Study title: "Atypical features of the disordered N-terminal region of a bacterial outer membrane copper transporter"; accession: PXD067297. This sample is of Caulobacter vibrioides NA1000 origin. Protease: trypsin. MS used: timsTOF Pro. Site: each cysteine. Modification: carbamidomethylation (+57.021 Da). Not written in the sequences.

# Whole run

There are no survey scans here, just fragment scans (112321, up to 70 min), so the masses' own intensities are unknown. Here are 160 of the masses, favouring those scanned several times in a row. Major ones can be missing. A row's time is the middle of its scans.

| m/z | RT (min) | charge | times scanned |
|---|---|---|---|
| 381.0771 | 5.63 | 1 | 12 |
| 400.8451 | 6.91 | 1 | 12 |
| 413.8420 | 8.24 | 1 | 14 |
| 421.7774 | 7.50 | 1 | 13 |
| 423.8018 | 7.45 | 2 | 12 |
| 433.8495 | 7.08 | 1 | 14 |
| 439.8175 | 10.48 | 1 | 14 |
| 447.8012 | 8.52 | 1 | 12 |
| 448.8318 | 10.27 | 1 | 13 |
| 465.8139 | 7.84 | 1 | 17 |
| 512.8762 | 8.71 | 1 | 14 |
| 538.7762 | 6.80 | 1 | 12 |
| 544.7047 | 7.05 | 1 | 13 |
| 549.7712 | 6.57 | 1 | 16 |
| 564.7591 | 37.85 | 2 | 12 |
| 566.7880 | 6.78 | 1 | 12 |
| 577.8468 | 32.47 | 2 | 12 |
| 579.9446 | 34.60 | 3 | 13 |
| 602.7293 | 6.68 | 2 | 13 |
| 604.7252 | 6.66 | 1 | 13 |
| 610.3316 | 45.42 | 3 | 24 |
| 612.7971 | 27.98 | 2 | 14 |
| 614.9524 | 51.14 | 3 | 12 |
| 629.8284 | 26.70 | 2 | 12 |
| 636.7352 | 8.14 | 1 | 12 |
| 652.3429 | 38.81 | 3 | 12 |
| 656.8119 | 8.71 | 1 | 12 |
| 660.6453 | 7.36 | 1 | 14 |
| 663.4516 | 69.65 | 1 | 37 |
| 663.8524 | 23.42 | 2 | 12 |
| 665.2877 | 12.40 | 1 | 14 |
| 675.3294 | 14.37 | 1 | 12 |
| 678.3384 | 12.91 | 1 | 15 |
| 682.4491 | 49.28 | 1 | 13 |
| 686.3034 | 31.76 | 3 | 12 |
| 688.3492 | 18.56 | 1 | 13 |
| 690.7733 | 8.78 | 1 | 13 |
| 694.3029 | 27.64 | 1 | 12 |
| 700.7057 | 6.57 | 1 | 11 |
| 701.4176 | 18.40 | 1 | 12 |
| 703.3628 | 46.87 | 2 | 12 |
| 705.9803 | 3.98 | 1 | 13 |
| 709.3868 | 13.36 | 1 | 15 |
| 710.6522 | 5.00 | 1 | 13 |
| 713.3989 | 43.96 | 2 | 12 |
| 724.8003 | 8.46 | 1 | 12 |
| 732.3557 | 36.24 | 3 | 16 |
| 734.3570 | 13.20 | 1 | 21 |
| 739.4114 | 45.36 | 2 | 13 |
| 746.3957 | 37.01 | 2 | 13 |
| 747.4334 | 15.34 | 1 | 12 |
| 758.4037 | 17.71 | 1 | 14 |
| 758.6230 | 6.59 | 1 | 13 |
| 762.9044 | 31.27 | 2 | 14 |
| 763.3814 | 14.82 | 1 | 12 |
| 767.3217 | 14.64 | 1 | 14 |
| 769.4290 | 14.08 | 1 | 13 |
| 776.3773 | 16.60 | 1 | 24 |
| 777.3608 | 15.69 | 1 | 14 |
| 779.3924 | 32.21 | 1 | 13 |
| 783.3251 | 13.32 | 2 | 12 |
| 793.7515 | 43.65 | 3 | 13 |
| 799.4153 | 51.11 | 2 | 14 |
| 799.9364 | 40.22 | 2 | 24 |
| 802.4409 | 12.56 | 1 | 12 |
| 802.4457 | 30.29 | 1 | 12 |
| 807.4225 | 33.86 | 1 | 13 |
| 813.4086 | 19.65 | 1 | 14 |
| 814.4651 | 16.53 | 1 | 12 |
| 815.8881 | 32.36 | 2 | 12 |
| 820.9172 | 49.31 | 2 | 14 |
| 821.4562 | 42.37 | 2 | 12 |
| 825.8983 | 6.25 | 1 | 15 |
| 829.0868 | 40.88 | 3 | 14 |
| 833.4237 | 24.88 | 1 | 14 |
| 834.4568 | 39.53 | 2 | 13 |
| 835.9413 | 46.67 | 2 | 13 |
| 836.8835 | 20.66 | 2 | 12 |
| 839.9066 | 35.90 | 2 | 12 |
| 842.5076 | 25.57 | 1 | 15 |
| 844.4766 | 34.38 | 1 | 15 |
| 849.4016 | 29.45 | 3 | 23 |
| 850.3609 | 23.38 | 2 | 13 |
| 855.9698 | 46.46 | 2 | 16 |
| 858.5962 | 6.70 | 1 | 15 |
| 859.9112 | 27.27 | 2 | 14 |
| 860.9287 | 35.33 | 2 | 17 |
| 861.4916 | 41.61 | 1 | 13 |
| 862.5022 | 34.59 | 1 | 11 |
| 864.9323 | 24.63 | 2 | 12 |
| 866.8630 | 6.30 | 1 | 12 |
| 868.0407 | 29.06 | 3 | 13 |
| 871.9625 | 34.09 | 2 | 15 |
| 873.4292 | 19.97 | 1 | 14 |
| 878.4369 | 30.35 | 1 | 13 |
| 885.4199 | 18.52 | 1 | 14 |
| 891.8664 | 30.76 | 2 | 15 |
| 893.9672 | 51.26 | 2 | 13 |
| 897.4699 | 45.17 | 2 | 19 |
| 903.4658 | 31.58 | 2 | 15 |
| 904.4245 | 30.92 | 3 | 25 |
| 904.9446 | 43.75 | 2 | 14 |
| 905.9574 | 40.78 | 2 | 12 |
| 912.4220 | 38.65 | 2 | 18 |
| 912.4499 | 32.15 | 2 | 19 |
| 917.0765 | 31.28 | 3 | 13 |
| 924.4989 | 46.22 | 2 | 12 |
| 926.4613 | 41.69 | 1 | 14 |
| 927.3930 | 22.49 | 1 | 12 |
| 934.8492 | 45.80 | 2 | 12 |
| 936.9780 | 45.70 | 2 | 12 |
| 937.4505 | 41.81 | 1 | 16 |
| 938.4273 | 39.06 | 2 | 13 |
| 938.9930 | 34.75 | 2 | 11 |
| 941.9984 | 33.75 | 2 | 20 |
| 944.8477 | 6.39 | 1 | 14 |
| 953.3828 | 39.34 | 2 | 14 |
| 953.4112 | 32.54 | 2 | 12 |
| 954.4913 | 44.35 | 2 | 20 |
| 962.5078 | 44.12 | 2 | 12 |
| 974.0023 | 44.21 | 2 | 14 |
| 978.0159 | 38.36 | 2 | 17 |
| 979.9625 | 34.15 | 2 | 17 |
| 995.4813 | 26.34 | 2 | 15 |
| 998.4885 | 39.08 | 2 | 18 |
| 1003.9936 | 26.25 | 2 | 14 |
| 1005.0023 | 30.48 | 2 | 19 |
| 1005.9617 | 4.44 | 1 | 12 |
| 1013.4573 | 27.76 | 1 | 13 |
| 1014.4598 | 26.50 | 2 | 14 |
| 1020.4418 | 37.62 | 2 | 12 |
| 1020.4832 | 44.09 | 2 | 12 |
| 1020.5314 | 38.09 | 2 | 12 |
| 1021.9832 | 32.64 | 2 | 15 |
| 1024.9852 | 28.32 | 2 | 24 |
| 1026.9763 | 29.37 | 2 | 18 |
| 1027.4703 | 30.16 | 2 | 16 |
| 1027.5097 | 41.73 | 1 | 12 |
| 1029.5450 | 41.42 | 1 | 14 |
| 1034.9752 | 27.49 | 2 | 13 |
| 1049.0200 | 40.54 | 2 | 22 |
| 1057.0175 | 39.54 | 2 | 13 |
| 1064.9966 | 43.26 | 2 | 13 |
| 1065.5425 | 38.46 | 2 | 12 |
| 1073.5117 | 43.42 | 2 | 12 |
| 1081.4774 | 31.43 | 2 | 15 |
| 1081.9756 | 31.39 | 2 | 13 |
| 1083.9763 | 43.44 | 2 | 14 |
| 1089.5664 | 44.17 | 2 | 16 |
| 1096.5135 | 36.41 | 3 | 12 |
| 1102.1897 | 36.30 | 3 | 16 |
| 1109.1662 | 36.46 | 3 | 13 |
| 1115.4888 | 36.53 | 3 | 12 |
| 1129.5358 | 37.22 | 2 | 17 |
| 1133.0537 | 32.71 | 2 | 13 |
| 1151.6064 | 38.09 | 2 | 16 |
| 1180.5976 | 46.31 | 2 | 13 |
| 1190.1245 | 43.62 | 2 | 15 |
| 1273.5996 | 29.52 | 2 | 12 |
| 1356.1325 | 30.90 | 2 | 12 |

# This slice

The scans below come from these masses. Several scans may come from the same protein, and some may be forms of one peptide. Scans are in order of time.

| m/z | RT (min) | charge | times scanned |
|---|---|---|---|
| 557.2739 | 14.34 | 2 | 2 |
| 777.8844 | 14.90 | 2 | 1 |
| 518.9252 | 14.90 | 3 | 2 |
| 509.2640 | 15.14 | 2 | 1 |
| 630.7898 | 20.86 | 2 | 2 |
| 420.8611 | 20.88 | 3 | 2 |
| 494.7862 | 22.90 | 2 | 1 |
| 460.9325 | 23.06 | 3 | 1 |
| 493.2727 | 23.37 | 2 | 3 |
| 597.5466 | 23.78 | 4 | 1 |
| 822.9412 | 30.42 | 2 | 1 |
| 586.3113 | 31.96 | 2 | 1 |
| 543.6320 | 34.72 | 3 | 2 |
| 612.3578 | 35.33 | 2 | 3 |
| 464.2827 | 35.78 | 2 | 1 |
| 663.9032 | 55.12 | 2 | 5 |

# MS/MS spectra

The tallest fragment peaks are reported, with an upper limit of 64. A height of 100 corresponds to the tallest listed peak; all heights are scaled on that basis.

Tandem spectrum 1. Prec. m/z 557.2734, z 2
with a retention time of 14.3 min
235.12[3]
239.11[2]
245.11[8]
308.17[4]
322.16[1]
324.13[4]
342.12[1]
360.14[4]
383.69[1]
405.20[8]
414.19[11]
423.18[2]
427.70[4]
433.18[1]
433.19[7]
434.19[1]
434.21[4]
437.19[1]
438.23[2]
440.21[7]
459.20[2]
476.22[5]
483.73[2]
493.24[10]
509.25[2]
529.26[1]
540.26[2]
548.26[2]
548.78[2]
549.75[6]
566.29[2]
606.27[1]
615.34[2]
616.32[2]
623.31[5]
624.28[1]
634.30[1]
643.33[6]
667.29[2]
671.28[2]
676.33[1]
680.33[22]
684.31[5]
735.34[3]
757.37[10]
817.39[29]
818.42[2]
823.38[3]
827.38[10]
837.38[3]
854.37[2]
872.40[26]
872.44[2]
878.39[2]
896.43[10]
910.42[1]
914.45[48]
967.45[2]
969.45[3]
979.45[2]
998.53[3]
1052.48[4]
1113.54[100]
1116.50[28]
Putative peptide: GAAPHGGGAFSGK
Estimated probability: 99%
Peaks accounted for: 434.21: b5 | 438.23: y4 | 493.24: y11^2+ | 548.26: b7 | 566.29: y6 | 606.27: y7-NH3 | 623.31: y7 | 680.33: y8 | 817.39: y9 | 823.38: b10 | 896.43: y10-H2O | 910.42: b11 | 914.45: y10 | 967.45: b12 | 1113.54: precursor

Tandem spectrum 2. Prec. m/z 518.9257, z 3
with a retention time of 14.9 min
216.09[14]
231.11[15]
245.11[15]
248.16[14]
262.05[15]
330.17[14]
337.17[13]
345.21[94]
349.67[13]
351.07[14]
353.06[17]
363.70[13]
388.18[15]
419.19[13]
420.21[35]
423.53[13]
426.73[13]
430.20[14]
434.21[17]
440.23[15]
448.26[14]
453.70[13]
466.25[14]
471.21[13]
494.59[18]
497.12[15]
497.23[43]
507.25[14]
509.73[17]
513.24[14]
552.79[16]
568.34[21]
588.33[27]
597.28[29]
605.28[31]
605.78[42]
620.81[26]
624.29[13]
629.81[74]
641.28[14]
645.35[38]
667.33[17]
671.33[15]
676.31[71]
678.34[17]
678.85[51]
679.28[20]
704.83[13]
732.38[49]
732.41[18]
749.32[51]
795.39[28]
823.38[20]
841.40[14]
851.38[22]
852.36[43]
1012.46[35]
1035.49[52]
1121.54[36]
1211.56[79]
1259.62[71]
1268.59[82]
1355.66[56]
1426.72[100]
Relative to scan 1, this peptide measures about 441.22 Da heavier. Recurring here: that scan's b5 and b10. Moved by the same mass: that scan's y8 to 1121.54 (y12 here), y10 to 1355.66 (y14 here).
Putative peptide: GAAPHGGGAFSGKDPTK
Estimated probability: 99%
Peaks accounted for: 248.16: y2 | 345.21: y3 | 388.18: int(SGKD) | 434.21: b5 | 440.23: y8^2+ | 588.33: y5 | 597.28: b14-NH3^2+ | 605.28: b8 | 605.78: b14^2+ | 620.81: y13-H2O^2+ | 629.81: y13^2+ | 645.35: y6 | 676.31: b9 | 678.34: y14^2+ | 704.83: b16^2+ | 732.38: y7 | 795.39: a10 | 823.38: b10 | 1121.54: y12 | 1355.66: y14 | 1426.72: y15

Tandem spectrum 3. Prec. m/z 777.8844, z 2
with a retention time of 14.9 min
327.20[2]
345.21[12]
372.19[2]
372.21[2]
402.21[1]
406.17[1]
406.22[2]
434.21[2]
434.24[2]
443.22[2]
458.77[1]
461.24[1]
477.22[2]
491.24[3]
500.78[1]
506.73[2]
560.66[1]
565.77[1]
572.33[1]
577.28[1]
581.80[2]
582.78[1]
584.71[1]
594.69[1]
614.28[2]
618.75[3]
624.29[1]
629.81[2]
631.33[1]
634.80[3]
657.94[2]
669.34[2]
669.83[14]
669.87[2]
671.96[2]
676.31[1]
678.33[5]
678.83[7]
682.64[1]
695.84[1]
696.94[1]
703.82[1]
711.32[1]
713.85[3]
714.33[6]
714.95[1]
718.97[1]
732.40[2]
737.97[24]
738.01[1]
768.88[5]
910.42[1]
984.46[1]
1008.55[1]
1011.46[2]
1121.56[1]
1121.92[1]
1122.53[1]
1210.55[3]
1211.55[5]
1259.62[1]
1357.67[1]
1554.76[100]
Same neutral mass as scan 2, in a different charge state and at about the same time. Recurring here: scan 2's b5, b9, y3, y7, y12, y13^2+ and y14^2+.
Putative peptide: GAAPHGGGAFSGKDPTK
Estimated probability: 99%
Peaks accounted for: 345.21: y3 | 406.22: a5 | 434.21: b5 | 443.22: y4-NH3 | 477.22: int(PHGGGA) | 491.24: b6 | 629.81: y13^2+ | 669.34: y14-H2O^2+ | 669.83: y14-NH3^2+ | 676.31: b9 | 678.33: y14^2+ | 678.83: y14^2+ M+1 | 695.84: b16-H2O^2+ | 713.85: y15^2+ | 732.40: y7 | 768.88: precursor-H2O^2+ | 910.42: b11 | 1121.56: y12 | 1210.55: b14 | 1554.76: precursor

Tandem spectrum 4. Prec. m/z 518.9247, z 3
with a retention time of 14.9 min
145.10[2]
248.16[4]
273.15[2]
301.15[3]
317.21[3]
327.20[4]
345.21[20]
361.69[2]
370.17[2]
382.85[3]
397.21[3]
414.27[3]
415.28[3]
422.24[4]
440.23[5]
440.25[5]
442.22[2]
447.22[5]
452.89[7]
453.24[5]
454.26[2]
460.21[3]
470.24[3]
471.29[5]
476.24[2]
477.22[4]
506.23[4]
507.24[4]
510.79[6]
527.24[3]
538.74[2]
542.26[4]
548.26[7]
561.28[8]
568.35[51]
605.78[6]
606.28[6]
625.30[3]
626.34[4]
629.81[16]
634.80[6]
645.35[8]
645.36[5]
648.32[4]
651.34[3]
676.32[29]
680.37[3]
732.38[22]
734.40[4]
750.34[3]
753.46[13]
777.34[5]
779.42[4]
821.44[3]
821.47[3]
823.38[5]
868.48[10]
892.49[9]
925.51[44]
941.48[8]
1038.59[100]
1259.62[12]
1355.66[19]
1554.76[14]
The same neutral mass as scan 3, in a different charge state and at about the same time. Recurring here: that scan's b9, y3, y7 and y13^2+.
Putative peptide: GAAPHGGGAFSGKDPTK
Estimated probability: 99%
Peaks accounted for: 248.16: y2 | 273.15: int(SGK) | 301.15: int(GKD) | 327.20: y3-H2O | 345.21: y3 | 440.23: y8^2+ | 476.24: y15^3+ | 477.22: int(PHGGGA) | 548.26: b7 | 561.28: y12^2+ | 605.78: b14^2+ | 629.81: y13^2+ | 645.36: y6 | 648.32: a9 | 676.32: b9 | 732.38: y7 | 823.38: b10 | 1355.66: y14 | 1554.76: precursor

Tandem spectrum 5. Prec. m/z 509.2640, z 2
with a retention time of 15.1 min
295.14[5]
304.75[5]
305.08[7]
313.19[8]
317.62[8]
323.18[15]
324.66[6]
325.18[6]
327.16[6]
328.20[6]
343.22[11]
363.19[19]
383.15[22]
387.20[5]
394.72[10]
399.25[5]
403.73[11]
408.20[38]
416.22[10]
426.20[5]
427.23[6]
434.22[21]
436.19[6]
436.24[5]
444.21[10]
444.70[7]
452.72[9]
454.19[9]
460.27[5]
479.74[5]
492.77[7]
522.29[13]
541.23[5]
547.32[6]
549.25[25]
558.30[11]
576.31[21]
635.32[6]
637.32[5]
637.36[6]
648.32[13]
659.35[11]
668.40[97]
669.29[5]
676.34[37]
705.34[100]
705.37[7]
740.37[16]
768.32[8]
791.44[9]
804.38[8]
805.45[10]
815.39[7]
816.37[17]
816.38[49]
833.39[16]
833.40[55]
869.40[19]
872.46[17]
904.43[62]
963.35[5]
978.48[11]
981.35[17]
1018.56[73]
Putative peptide: IAQGVDATDK
Estimated probability: 99%
Peaks accounted for: 313.19: b3 | 324.66: y6^2+ | 363.19: y3 | 408.20: y8-H2O^2+ | 416.22: y4-H2O | 434.22: y4 | 444.21: y9-NH3^2+ | 452.72: y9^2+ | 549.25: y5 | 637.32: b7-H2O | 648.32: y6 | 705.34: y7 | 815.39: y8-H2O | 816.37: y8-NH3 | 833.40: y8 | 904.43: y9

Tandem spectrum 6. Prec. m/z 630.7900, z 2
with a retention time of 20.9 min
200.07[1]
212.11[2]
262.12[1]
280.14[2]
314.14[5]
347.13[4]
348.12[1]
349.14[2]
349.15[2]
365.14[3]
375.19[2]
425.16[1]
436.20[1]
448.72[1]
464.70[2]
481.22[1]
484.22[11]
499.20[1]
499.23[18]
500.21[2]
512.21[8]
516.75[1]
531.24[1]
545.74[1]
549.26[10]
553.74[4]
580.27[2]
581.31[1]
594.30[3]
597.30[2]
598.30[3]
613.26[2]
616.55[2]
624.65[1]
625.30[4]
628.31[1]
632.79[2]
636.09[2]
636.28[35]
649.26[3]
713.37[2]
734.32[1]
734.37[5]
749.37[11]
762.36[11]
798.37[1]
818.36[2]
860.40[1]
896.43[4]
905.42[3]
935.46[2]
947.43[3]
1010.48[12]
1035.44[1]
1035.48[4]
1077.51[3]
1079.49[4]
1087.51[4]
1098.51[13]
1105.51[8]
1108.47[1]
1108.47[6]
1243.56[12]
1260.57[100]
Putative peptide: YSNFLHGQSAH
Estimated probability: 99%
Peaks accounted for: 262.12: int(NF) | 314.14: y3 | 347.13: b3-H2O | 348.12: b3-NH3 | 349.15: int(SNF) | 365.14: b3 | 375.19: y7^2+ | 448.72: y8^2+ | 481.22: y5-H2O | 484.22: a4 | 499.23: y5 | 512.21: b4 | 549.26: y10^2+ | 625.30: b5 | 636.28: y6 | 749.37: y7 | 762.36: b6 | 896.43: y8 | 947.43: b8 | 1010.48: y9 | 1077.51: a10 | 1079.49: y10-H2O | 1087.51: b10-H2O | 1105.51: b10 | 1260.57: precursor

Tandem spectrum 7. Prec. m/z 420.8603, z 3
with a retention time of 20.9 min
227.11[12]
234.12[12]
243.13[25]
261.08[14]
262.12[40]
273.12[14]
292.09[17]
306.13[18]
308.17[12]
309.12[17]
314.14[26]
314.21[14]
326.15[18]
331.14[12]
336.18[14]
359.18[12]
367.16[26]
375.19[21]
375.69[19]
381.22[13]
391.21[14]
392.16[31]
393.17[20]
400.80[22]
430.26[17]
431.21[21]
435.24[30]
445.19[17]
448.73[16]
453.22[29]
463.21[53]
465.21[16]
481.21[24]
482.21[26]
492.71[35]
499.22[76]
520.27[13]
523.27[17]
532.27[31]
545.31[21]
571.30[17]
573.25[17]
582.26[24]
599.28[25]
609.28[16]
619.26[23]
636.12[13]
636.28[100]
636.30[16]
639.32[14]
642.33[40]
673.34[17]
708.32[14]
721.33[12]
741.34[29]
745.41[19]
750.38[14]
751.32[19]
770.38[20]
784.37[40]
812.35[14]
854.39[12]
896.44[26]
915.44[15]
Same neutral mass as scan 6, in a different charge state and at about the same time. Recurring here: scan 6's y3, y5, y6, y7^2+, y8 and y8^2+.
Putative peptide: YSNFLHGQSAH
Estimated probability: 99%
Peaks accounted for: 227.11: y2 | 308.17: int(LHG) | 314.14: y3 | 375.19: y7^2+ | 448.73: y8^2+ | 465.21: b8-H2O^2+ | 481.21: y5-H2O | 499.22: y5 | 619.26: y6-NH3 | 636.28: y6 | 896.44: y8

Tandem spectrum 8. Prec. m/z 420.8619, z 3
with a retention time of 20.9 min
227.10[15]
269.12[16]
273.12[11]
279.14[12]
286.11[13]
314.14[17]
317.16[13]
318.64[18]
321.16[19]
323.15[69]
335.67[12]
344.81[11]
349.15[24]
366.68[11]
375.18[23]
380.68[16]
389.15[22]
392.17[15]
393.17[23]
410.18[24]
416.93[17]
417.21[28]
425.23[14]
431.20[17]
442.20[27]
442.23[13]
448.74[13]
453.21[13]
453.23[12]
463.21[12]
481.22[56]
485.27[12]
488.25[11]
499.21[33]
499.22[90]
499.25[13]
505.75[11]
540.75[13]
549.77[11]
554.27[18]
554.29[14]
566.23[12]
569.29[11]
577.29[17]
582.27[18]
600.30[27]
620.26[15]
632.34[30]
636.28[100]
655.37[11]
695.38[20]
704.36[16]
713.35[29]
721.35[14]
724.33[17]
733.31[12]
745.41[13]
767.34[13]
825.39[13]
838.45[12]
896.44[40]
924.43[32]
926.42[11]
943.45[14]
The same neutral mass as scan 6, at another charge and at about the same time. Shared peaks include scan 6's y3, y5, y6, y7^2+ and y8.
Putative peptide: YSNFLHGQSAH
Estimated probability: 99%
Peaks accounted for: 273.12: int(GQS) | 314.14: y3 | 318.64: y6^2+ | 323.15: int(HGQ) | 349.15: int(SNF) | 366.68: y7-NH3^2+ | 375.18: y7^2+ | 410.18: int(HGQS) | 442.20: y4 | 481.22: y5-H2O | 499.22: y5 | 505.75: y9^2+ | 540.75: y10-NH3^2+ | 636.28: y6 | 896.44: y8

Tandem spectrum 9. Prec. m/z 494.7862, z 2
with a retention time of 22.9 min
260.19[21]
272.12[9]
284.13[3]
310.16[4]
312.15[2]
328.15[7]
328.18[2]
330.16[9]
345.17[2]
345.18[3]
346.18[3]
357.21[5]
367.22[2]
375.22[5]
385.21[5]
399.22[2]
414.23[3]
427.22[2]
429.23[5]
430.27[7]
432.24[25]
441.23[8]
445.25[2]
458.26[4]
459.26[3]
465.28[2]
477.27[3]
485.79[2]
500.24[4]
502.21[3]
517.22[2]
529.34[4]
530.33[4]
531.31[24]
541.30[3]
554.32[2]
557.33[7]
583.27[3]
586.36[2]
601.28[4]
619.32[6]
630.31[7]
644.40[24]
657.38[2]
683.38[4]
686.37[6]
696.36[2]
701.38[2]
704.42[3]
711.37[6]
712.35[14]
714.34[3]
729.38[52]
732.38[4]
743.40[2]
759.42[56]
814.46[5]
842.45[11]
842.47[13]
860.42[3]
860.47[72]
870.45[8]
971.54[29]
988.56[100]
Putative peptide: KTDLVGDLK
Estimated probability: 99%
Peaks accounted for: 260.19: y2 | 272.12: int(VGD) | 312.15: int(TDL-H2O) | 328.15: b3-NH3 | 328.18: int(DLV) | 330.16: int(TDL) | 345.18: b3 | 357.21: y3-H2O | 385.21: int(DLVG) | 414.23: y4-H2O | 429.23: int(TDLV) | 430.27: a4 | 432.24: y4 | 441.23: b4-NH3 | 458.26: b4 | 531.31: y5 | 557.33: b5 | 644.40: y6 | 701.38: a7 | 711.37: b7-H2O | 712.35: b7-NH3 | 729.38: b7 | 759.42: y7 | 814.46: a8 | 842.47: b8 | 860.47: y8 | 988.56: precursor

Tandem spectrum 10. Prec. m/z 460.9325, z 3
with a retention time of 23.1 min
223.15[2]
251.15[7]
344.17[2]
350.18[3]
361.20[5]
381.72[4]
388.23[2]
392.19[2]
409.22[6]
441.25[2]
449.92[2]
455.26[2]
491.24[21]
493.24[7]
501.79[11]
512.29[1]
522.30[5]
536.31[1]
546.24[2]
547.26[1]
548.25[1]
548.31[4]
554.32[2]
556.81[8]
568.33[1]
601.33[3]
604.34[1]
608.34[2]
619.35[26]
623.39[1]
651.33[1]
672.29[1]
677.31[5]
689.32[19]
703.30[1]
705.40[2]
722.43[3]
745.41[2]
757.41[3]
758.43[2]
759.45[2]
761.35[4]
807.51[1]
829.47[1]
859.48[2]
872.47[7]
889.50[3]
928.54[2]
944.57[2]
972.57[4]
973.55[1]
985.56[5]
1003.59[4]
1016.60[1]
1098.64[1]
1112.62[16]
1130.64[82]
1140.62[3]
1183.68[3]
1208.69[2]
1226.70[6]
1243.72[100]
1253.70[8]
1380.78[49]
Putative peptide: HLQLNRPIYAR
Estimated probability: 99%
Peaks accounted for: 223.15: a2 | 251.15: b2 | 361.20: b3-H2O | 381.72: b6^2+ | 388.23: y6^2+ | 392.19: y3-NH3 | 409.22: y3 | 455.26: precursor-NH3^3+ | 501.79: y8^2+ | 522.30: y4 | 568.33: b9^2+ | 619.35: y5 | 745.41: b6-NH3 | 758.43: y6-NH3 | 859.48: b7 | 872.47: y7-NH3 | 889.50: y7 | 944.57: a8 | 972.57: b8 | 985.56: y8-NH3 | 1130.64: y9 | 1226.70: y10-NH3 | 1243.72: y10 | 1380.78: precursor

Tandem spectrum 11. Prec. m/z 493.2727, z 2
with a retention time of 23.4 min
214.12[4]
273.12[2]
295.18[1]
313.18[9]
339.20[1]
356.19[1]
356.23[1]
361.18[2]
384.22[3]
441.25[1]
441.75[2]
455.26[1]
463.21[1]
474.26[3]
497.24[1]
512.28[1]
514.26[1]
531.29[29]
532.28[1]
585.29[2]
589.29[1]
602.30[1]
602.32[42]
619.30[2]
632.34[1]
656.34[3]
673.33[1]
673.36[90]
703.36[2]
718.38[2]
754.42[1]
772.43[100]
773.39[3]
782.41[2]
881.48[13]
Putative peptide: NVVAAGLADR
Estimated probability: 99%
Peaks accounted for: 214.12: b2 | 273.12: y2-NH3 | 295.18: b3-H2O | 313.18: b3 | 356.23: a4 | 361.18: y3 | 384.22: b4 | 455.26: b5 | 474.26: y4 | 512.28: b6 | 514.26: y5-NH3 | 531.29: y5 | 585.29: y6-NH3 | 602.32: y6 | 656.34: y7-NH3 | 673.36: y7 | 754.42: y8-H2O | 772.43: y8

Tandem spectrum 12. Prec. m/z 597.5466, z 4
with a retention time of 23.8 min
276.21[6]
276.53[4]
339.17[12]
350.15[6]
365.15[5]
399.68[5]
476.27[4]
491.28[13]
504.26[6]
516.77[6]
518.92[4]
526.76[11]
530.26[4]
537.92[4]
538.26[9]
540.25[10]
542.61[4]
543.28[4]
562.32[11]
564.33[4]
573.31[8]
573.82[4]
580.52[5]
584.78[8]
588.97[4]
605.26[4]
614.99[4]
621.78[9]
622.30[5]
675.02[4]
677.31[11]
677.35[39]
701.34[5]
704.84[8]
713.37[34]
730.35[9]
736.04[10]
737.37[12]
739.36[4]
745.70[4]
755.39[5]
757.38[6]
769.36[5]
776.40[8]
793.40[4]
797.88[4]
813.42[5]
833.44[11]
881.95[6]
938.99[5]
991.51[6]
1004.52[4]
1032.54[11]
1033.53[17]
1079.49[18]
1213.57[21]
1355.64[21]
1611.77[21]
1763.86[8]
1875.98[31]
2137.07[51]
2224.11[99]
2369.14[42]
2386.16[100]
Compared with scan 6, the neutral mass is about 1126.59 Da heavier. Recurring here: scan 6's b3. Moved by the same mass: scan 6's y7 to 1875.98 (y18 here), y9 to 2137.07 (y20 here).
Putative peptide: YSNFLHGQSAHIAQGVDATDKK
Estimated probability: 99%
Peaks accounted for: 339.17: y6^2+ | 365.15: b3 | 491.28: y4 | 516.77: y10^2+ | 518.92: b14^3+ | 537.92: b15^3+ | 542.61: y16^3+ | 562.32: y5 | 573.31: y11^2+ | 621.78: b11^2+ | 675.02: y19^3+ | 677.35: y6 | 704.84: b13-H2O^2+ | 769.36: b14-NH3^2+ | 776.40: y15-NH3^2+ | 797.88: b15-NH3^2+ | 813.42: y16^2+ | 833.44: y8 | 881.95: y17^2+ | 1032.54: y10 | 1355.64: b12 | 1611.77: b15 | 1875.98: y18 | 2137.07: y20 | 2224.11: y21

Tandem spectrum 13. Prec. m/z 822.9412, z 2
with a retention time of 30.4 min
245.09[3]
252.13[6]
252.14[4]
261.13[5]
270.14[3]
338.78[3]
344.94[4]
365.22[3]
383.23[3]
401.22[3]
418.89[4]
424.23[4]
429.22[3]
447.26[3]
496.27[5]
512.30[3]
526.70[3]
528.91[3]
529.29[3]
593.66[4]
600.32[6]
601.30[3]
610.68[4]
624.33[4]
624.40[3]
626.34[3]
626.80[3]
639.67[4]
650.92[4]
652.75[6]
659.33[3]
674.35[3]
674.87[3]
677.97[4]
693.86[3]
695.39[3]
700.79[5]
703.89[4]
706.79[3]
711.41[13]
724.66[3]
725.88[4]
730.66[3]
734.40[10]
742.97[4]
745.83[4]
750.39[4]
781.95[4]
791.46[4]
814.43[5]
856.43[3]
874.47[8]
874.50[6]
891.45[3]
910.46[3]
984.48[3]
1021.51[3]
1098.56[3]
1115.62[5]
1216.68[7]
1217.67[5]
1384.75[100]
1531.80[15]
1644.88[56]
Putative peptide: LM[Oxidation]PATLQYSHNILK
Estimated probability: 99%
Peaks accounted for: 261.13: b2 | 270.14: int(PAT) | 365.22: b4-CH4SO | 383.23: int(PATL) | 401.22: a4 | 429.22: b4 | 600.32: y10-NH3^2+ | 674.35: int(PATLQY) | 711.41: y6 | 814.43: precursor-NH3^2+ | 874.47: y7 | 1021.51: b9 | 1115.62: y9 | 1216.68: y10 | 1384.75: y12 | 1531.80: y13 | 1644.88: precursor

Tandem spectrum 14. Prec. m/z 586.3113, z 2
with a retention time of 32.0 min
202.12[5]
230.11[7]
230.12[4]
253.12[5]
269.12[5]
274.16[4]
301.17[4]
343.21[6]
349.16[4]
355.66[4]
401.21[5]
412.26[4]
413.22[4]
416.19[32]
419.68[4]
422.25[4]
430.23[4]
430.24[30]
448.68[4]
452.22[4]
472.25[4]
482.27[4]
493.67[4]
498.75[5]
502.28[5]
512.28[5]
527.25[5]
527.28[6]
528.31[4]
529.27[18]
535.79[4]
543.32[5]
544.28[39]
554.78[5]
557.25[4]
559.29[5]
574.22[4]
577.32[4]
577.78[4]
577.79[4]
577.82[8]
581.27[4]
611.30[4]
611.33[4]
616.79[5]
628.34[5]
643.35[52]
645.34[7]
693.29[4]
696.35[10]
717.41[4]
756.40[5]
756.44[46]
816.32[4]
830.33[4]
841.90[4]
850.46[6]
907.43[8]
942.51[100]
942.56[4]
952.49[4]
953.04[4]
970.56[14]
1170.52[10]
Putative peptide: TQWLVNPTGR
Estimated probability: 99%
Peaks accounted for: 202.12: a2 | 230.11: b2 | 413.22: y4-NH3 | 416.19: b3 | 430.24: y4 | 527.25: y5-NH3 | 527.28: y9-NH3^2+ | 529.27: b4 | 535.79: y9^2+ | 544.28: y5 | 577.79: precursor-NH3^2+ | 611.33: b5-NH3 | 628.34: b5 | 643.35: y6 | 756.44: y7 | 942.51: y8

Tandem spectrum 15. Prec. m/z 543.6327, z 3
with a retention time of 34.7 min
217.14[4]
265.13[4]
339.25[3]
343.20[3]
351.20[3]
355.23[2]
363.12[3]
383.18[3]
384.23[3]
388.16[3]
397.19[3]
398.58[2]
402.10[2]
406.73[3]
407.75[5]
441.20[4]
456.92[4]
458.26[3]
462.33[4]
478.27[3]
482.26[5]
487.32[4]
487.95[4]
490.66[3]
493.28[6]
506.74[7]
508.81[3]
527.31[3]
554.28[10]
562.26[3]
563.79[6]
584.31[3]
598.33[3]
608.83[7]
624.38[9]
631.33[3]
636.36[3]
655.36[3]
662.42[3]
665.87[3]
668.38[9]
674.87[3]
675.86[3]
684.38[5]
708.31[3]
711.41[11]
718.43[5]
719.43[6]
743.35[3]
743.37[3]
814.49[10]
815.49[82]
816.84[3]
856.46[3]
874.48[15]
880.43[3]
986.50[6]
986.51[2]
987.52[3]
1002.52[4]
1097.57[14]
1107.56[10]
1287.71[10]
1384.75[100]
Compared with scan 13, the neutral mass is about 15.99 Da lighter. Shared peaks include scan 13's y6, y7 and y12.
Putative peptide: LMPATLQYSHNILK
Estimated probability: 99%
Peaks accounted for: 217.14: a2 | 343.20: int(TLQ) | 388.16: int(YSH) | 478.27: int(HNIL) | 487.32: y4 | 608.83: y10^2+ | 624.38: y5 | 684.38: y12-NH3^2+ | 711.41: y6 | 856.46: y7-H2O | 874.48: y7 | 1002.52: y8 | 1287.71: y11 | 1384.75: y12

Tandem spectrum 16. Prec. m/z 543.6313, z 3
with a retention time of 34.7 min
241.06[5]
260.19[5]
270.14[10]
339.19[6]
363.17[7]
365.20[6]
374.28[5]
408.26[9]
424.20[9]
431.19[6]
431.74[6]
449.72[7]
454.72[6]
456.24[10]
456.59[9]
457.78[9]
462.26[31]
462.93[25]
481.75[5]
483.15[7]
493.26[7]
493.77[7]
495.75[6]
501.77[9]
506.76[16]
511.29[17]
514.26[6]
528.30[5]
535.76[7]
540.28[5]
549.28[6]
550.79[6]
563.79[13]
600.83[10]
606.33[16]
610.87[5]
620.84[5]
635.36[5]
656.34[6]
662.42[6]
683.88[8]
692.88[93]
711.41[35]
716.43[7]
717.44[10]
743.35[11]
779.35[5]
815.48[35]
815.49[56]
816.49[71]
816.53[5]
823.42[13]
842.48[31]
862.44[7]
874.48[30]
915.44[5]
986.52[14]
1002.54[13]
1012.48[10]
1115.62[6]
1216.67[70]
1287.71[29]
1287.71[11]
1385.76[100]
Same precursor as scan 15 and at about the same time. Recurring here: that scan's y6, y7, y8 and y11.
Putative peptide: LMPATLQYSHNILK
Estimated probability: 99%
Peaks accounted for: 462.26: y12^3+ | 493.26: y8-NH3^2+ | 501.77: y8^2+ | 511.29: int(PATLQ) | 683.88: y12-H2O^2+ | 692.88: y12^2+ | 711.41: y6 | 874.48: y7 | 1002.54: y8 | 1115.62: y9 | 1216.67: y10 | 1287.71: y11

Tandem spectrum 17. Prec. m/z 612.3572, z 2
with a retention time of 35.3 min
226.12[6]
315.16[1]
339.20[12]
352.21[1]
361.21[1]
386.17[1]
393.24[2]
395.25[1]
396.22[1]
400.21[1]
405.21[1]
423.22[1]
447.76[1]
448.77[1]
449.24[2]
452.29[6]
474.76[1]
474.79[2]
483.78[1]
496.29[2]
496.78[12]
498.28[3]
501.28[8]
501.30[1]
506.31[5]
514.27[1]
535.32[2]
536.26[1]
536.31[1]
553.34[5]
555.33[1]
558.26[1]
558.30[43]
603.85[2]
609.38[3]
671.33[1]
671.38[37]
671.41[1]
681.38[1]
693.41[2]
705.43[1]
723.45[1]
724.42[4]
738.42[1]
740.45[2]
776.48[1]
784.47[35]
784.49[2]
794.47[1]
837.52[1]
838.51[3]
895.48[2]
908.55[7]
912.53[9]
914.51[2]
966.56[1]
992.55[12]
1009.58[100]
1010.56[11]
Putative peptide: TLPQLIGGATPR
Estimated probability: 99%
Peaks accounted for: 226.12: int(PQ) | 339.20: int(LPQ) | 423.22: b4-NH3 | 447.76: y9-H2O^2+ | 452.29: int(LPQL) | 496.29: y10-H2O^2+ | 496.78: y10-NH3^2+ | 501.28: y5 | 535.32: b5-H2O | 536.31: b5-NH3 | 553.34: b5 | 558.30: y6 | 603.85: precursor-NH3^2+ | 671.38: y7 | 705.43: b7-H2O | 723.45: b7 | 784.47: y8 | 895.48: y9-NH3 | 912.53: y9 | 992.55: y10-NH3 | 1009.58: y10

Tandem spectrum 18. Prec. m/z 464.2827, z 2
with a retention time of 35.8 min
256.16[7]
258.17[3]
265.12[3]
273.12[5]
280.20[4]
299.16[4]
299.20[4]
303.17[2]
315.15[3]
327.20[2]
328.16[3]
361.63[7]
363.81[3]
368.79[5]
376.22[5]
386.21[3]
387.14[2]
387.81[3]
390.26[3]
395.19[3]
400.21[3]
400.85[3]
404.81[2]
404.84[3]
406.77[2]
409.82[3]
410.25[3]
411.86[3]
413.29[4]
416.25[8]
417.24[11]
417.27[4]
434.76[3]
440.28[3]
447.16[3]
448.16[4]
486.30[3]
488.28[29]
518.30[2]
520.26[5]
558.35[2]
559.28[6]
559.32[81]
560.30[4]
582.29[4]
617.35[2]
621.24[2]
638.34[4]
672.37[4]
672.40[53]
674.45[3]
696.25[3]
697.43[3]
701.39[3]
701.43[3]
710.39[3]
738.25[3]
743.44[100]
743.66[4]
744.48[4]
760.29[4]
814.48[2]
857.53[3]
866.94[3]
Putative peptide: ALALAALER
Estimated probability: 99%
Peaks accounted for: 256.16: b3 | 327.20: int(ALAA) | 400.21: y3-NH3 | 417.24: y3 | 440.28: b5 | 488.28: y4 | 559.32: y5 | 672.40: y6 | 743.44: y7

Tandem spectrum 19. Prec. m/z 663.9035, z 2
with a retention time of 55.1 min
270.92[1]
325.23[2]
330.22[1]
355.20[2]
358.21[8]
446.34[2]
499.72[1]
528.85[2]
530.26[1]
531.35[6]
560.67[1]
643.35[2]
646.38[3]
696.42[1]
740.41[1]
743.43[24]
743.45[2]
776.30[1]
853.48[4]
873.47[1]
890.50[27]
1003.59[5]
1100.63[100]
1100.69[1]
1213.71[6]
Putative peptide: ILPIFPDGLITK
Estimated probability: 99%
Peaks accounted for: 358.21: int(PIF) | 531.35: y5 | 646.38: y6 | 743.43: y7 | 853.48: b8 | 873.47: y8-NH3 | 890.50: y8 | 1003.59: y9 | 1100.63: y10 | 1213.71: y11

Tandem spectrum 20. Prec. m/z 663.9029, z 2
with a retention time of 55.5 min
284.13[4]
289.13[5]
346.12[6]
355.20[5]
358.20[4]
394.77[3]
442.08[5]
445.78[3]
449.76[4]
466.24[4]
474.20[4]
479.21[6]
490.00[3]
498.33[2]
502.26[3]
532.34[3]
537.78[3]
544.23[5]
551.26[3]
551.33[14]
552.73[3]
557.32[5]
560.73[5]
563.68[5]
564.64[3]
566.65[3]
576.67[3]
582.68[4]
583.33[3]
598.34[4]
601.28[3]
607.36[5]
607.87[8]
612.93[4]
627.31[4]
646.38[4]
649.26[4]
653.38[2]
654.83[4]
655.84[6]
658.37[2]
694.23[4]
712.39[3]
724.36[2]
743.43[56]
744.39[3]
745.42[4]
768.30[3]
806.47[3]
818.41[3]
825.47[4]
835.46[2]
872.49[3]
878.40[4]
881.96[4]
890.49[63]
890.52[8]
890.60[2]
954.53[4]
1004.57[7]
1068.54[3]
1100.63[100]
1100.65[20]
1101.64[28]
The same precursor as scan 19 and at about the same time. Shared peaks include that scan's y6, y7, y8 and y10.
Putative peptide: ILPIFPDGLITK
Estimated probability: 80%
Other possibilities: none of these, 20%
Peaks accounted for: 607.36: y11^2+ | 627.31: int(PIFPDG) | 646.38: y6 | 743.43: y7 | 835.46: b8-H2O | 872.49: y8-H2O | 890.49: y8 | 1100.63: y10

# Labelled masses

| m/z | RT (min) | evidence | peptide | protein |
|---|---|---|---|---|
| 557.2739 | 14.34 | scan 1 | GAAPHGGGAFSGK | metK |
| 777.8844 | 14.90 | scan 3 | GAAPHGGGAFSGKDPTK | metK |
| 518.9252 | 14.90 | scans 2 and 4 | GAAPHGGGAFSGKDPTK | metK |
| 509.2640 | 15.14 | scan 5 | IAQGVDATDK | metK |
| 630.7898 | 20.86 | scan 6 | YSNFLHGQSAH | metK |
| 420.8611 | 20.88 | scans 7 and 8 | YSNFLHGQSAH | metK |
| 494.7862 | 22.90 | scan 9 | KTDLVGDLK | metK |
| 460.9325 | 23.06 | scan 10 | HLQLNRPIYAR | metK |
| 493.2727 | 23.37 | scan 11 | NVVAAGLADR | metK |
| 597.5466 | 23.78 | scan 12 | YSNFLHGQSAHIAQGVDATDKK | metK |
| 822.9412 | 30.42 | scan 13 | LM[Oxidation]PATLQYSHNILK | metK |
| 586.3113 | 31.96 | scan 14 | TQWLVNPTGR | metK |
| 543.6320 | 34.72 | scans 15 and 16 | LMPATLQYSHNILK | metK |
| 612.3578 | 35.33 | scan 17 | TLPQLIGGATPR | metK |
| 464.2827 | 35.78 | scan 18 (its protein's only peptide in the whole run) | ALALAALER | Nickel-cobalt-cadmium resistance protein NccC (A0A0H3CA14) (rests on one peptide) |
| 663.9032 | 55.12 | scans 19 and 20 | ILPIFPDGLITK | metK |

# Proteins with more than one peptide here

- Scans 1, 2, 3, 4, 5, 6, 7, 8, 9, 10, 11, 12, 13, 14, 15, 16, 17 and 19: 12 peptides of Methionine adenosyltransferase (metK, A0A0H3C5U2). These scans cover residues 107-128, 149-162, 228-239, 241-250, 274-290, 305-314, 349-360, 365-375 and 396-404 of its 407 residues. Scan 20 may belong here too.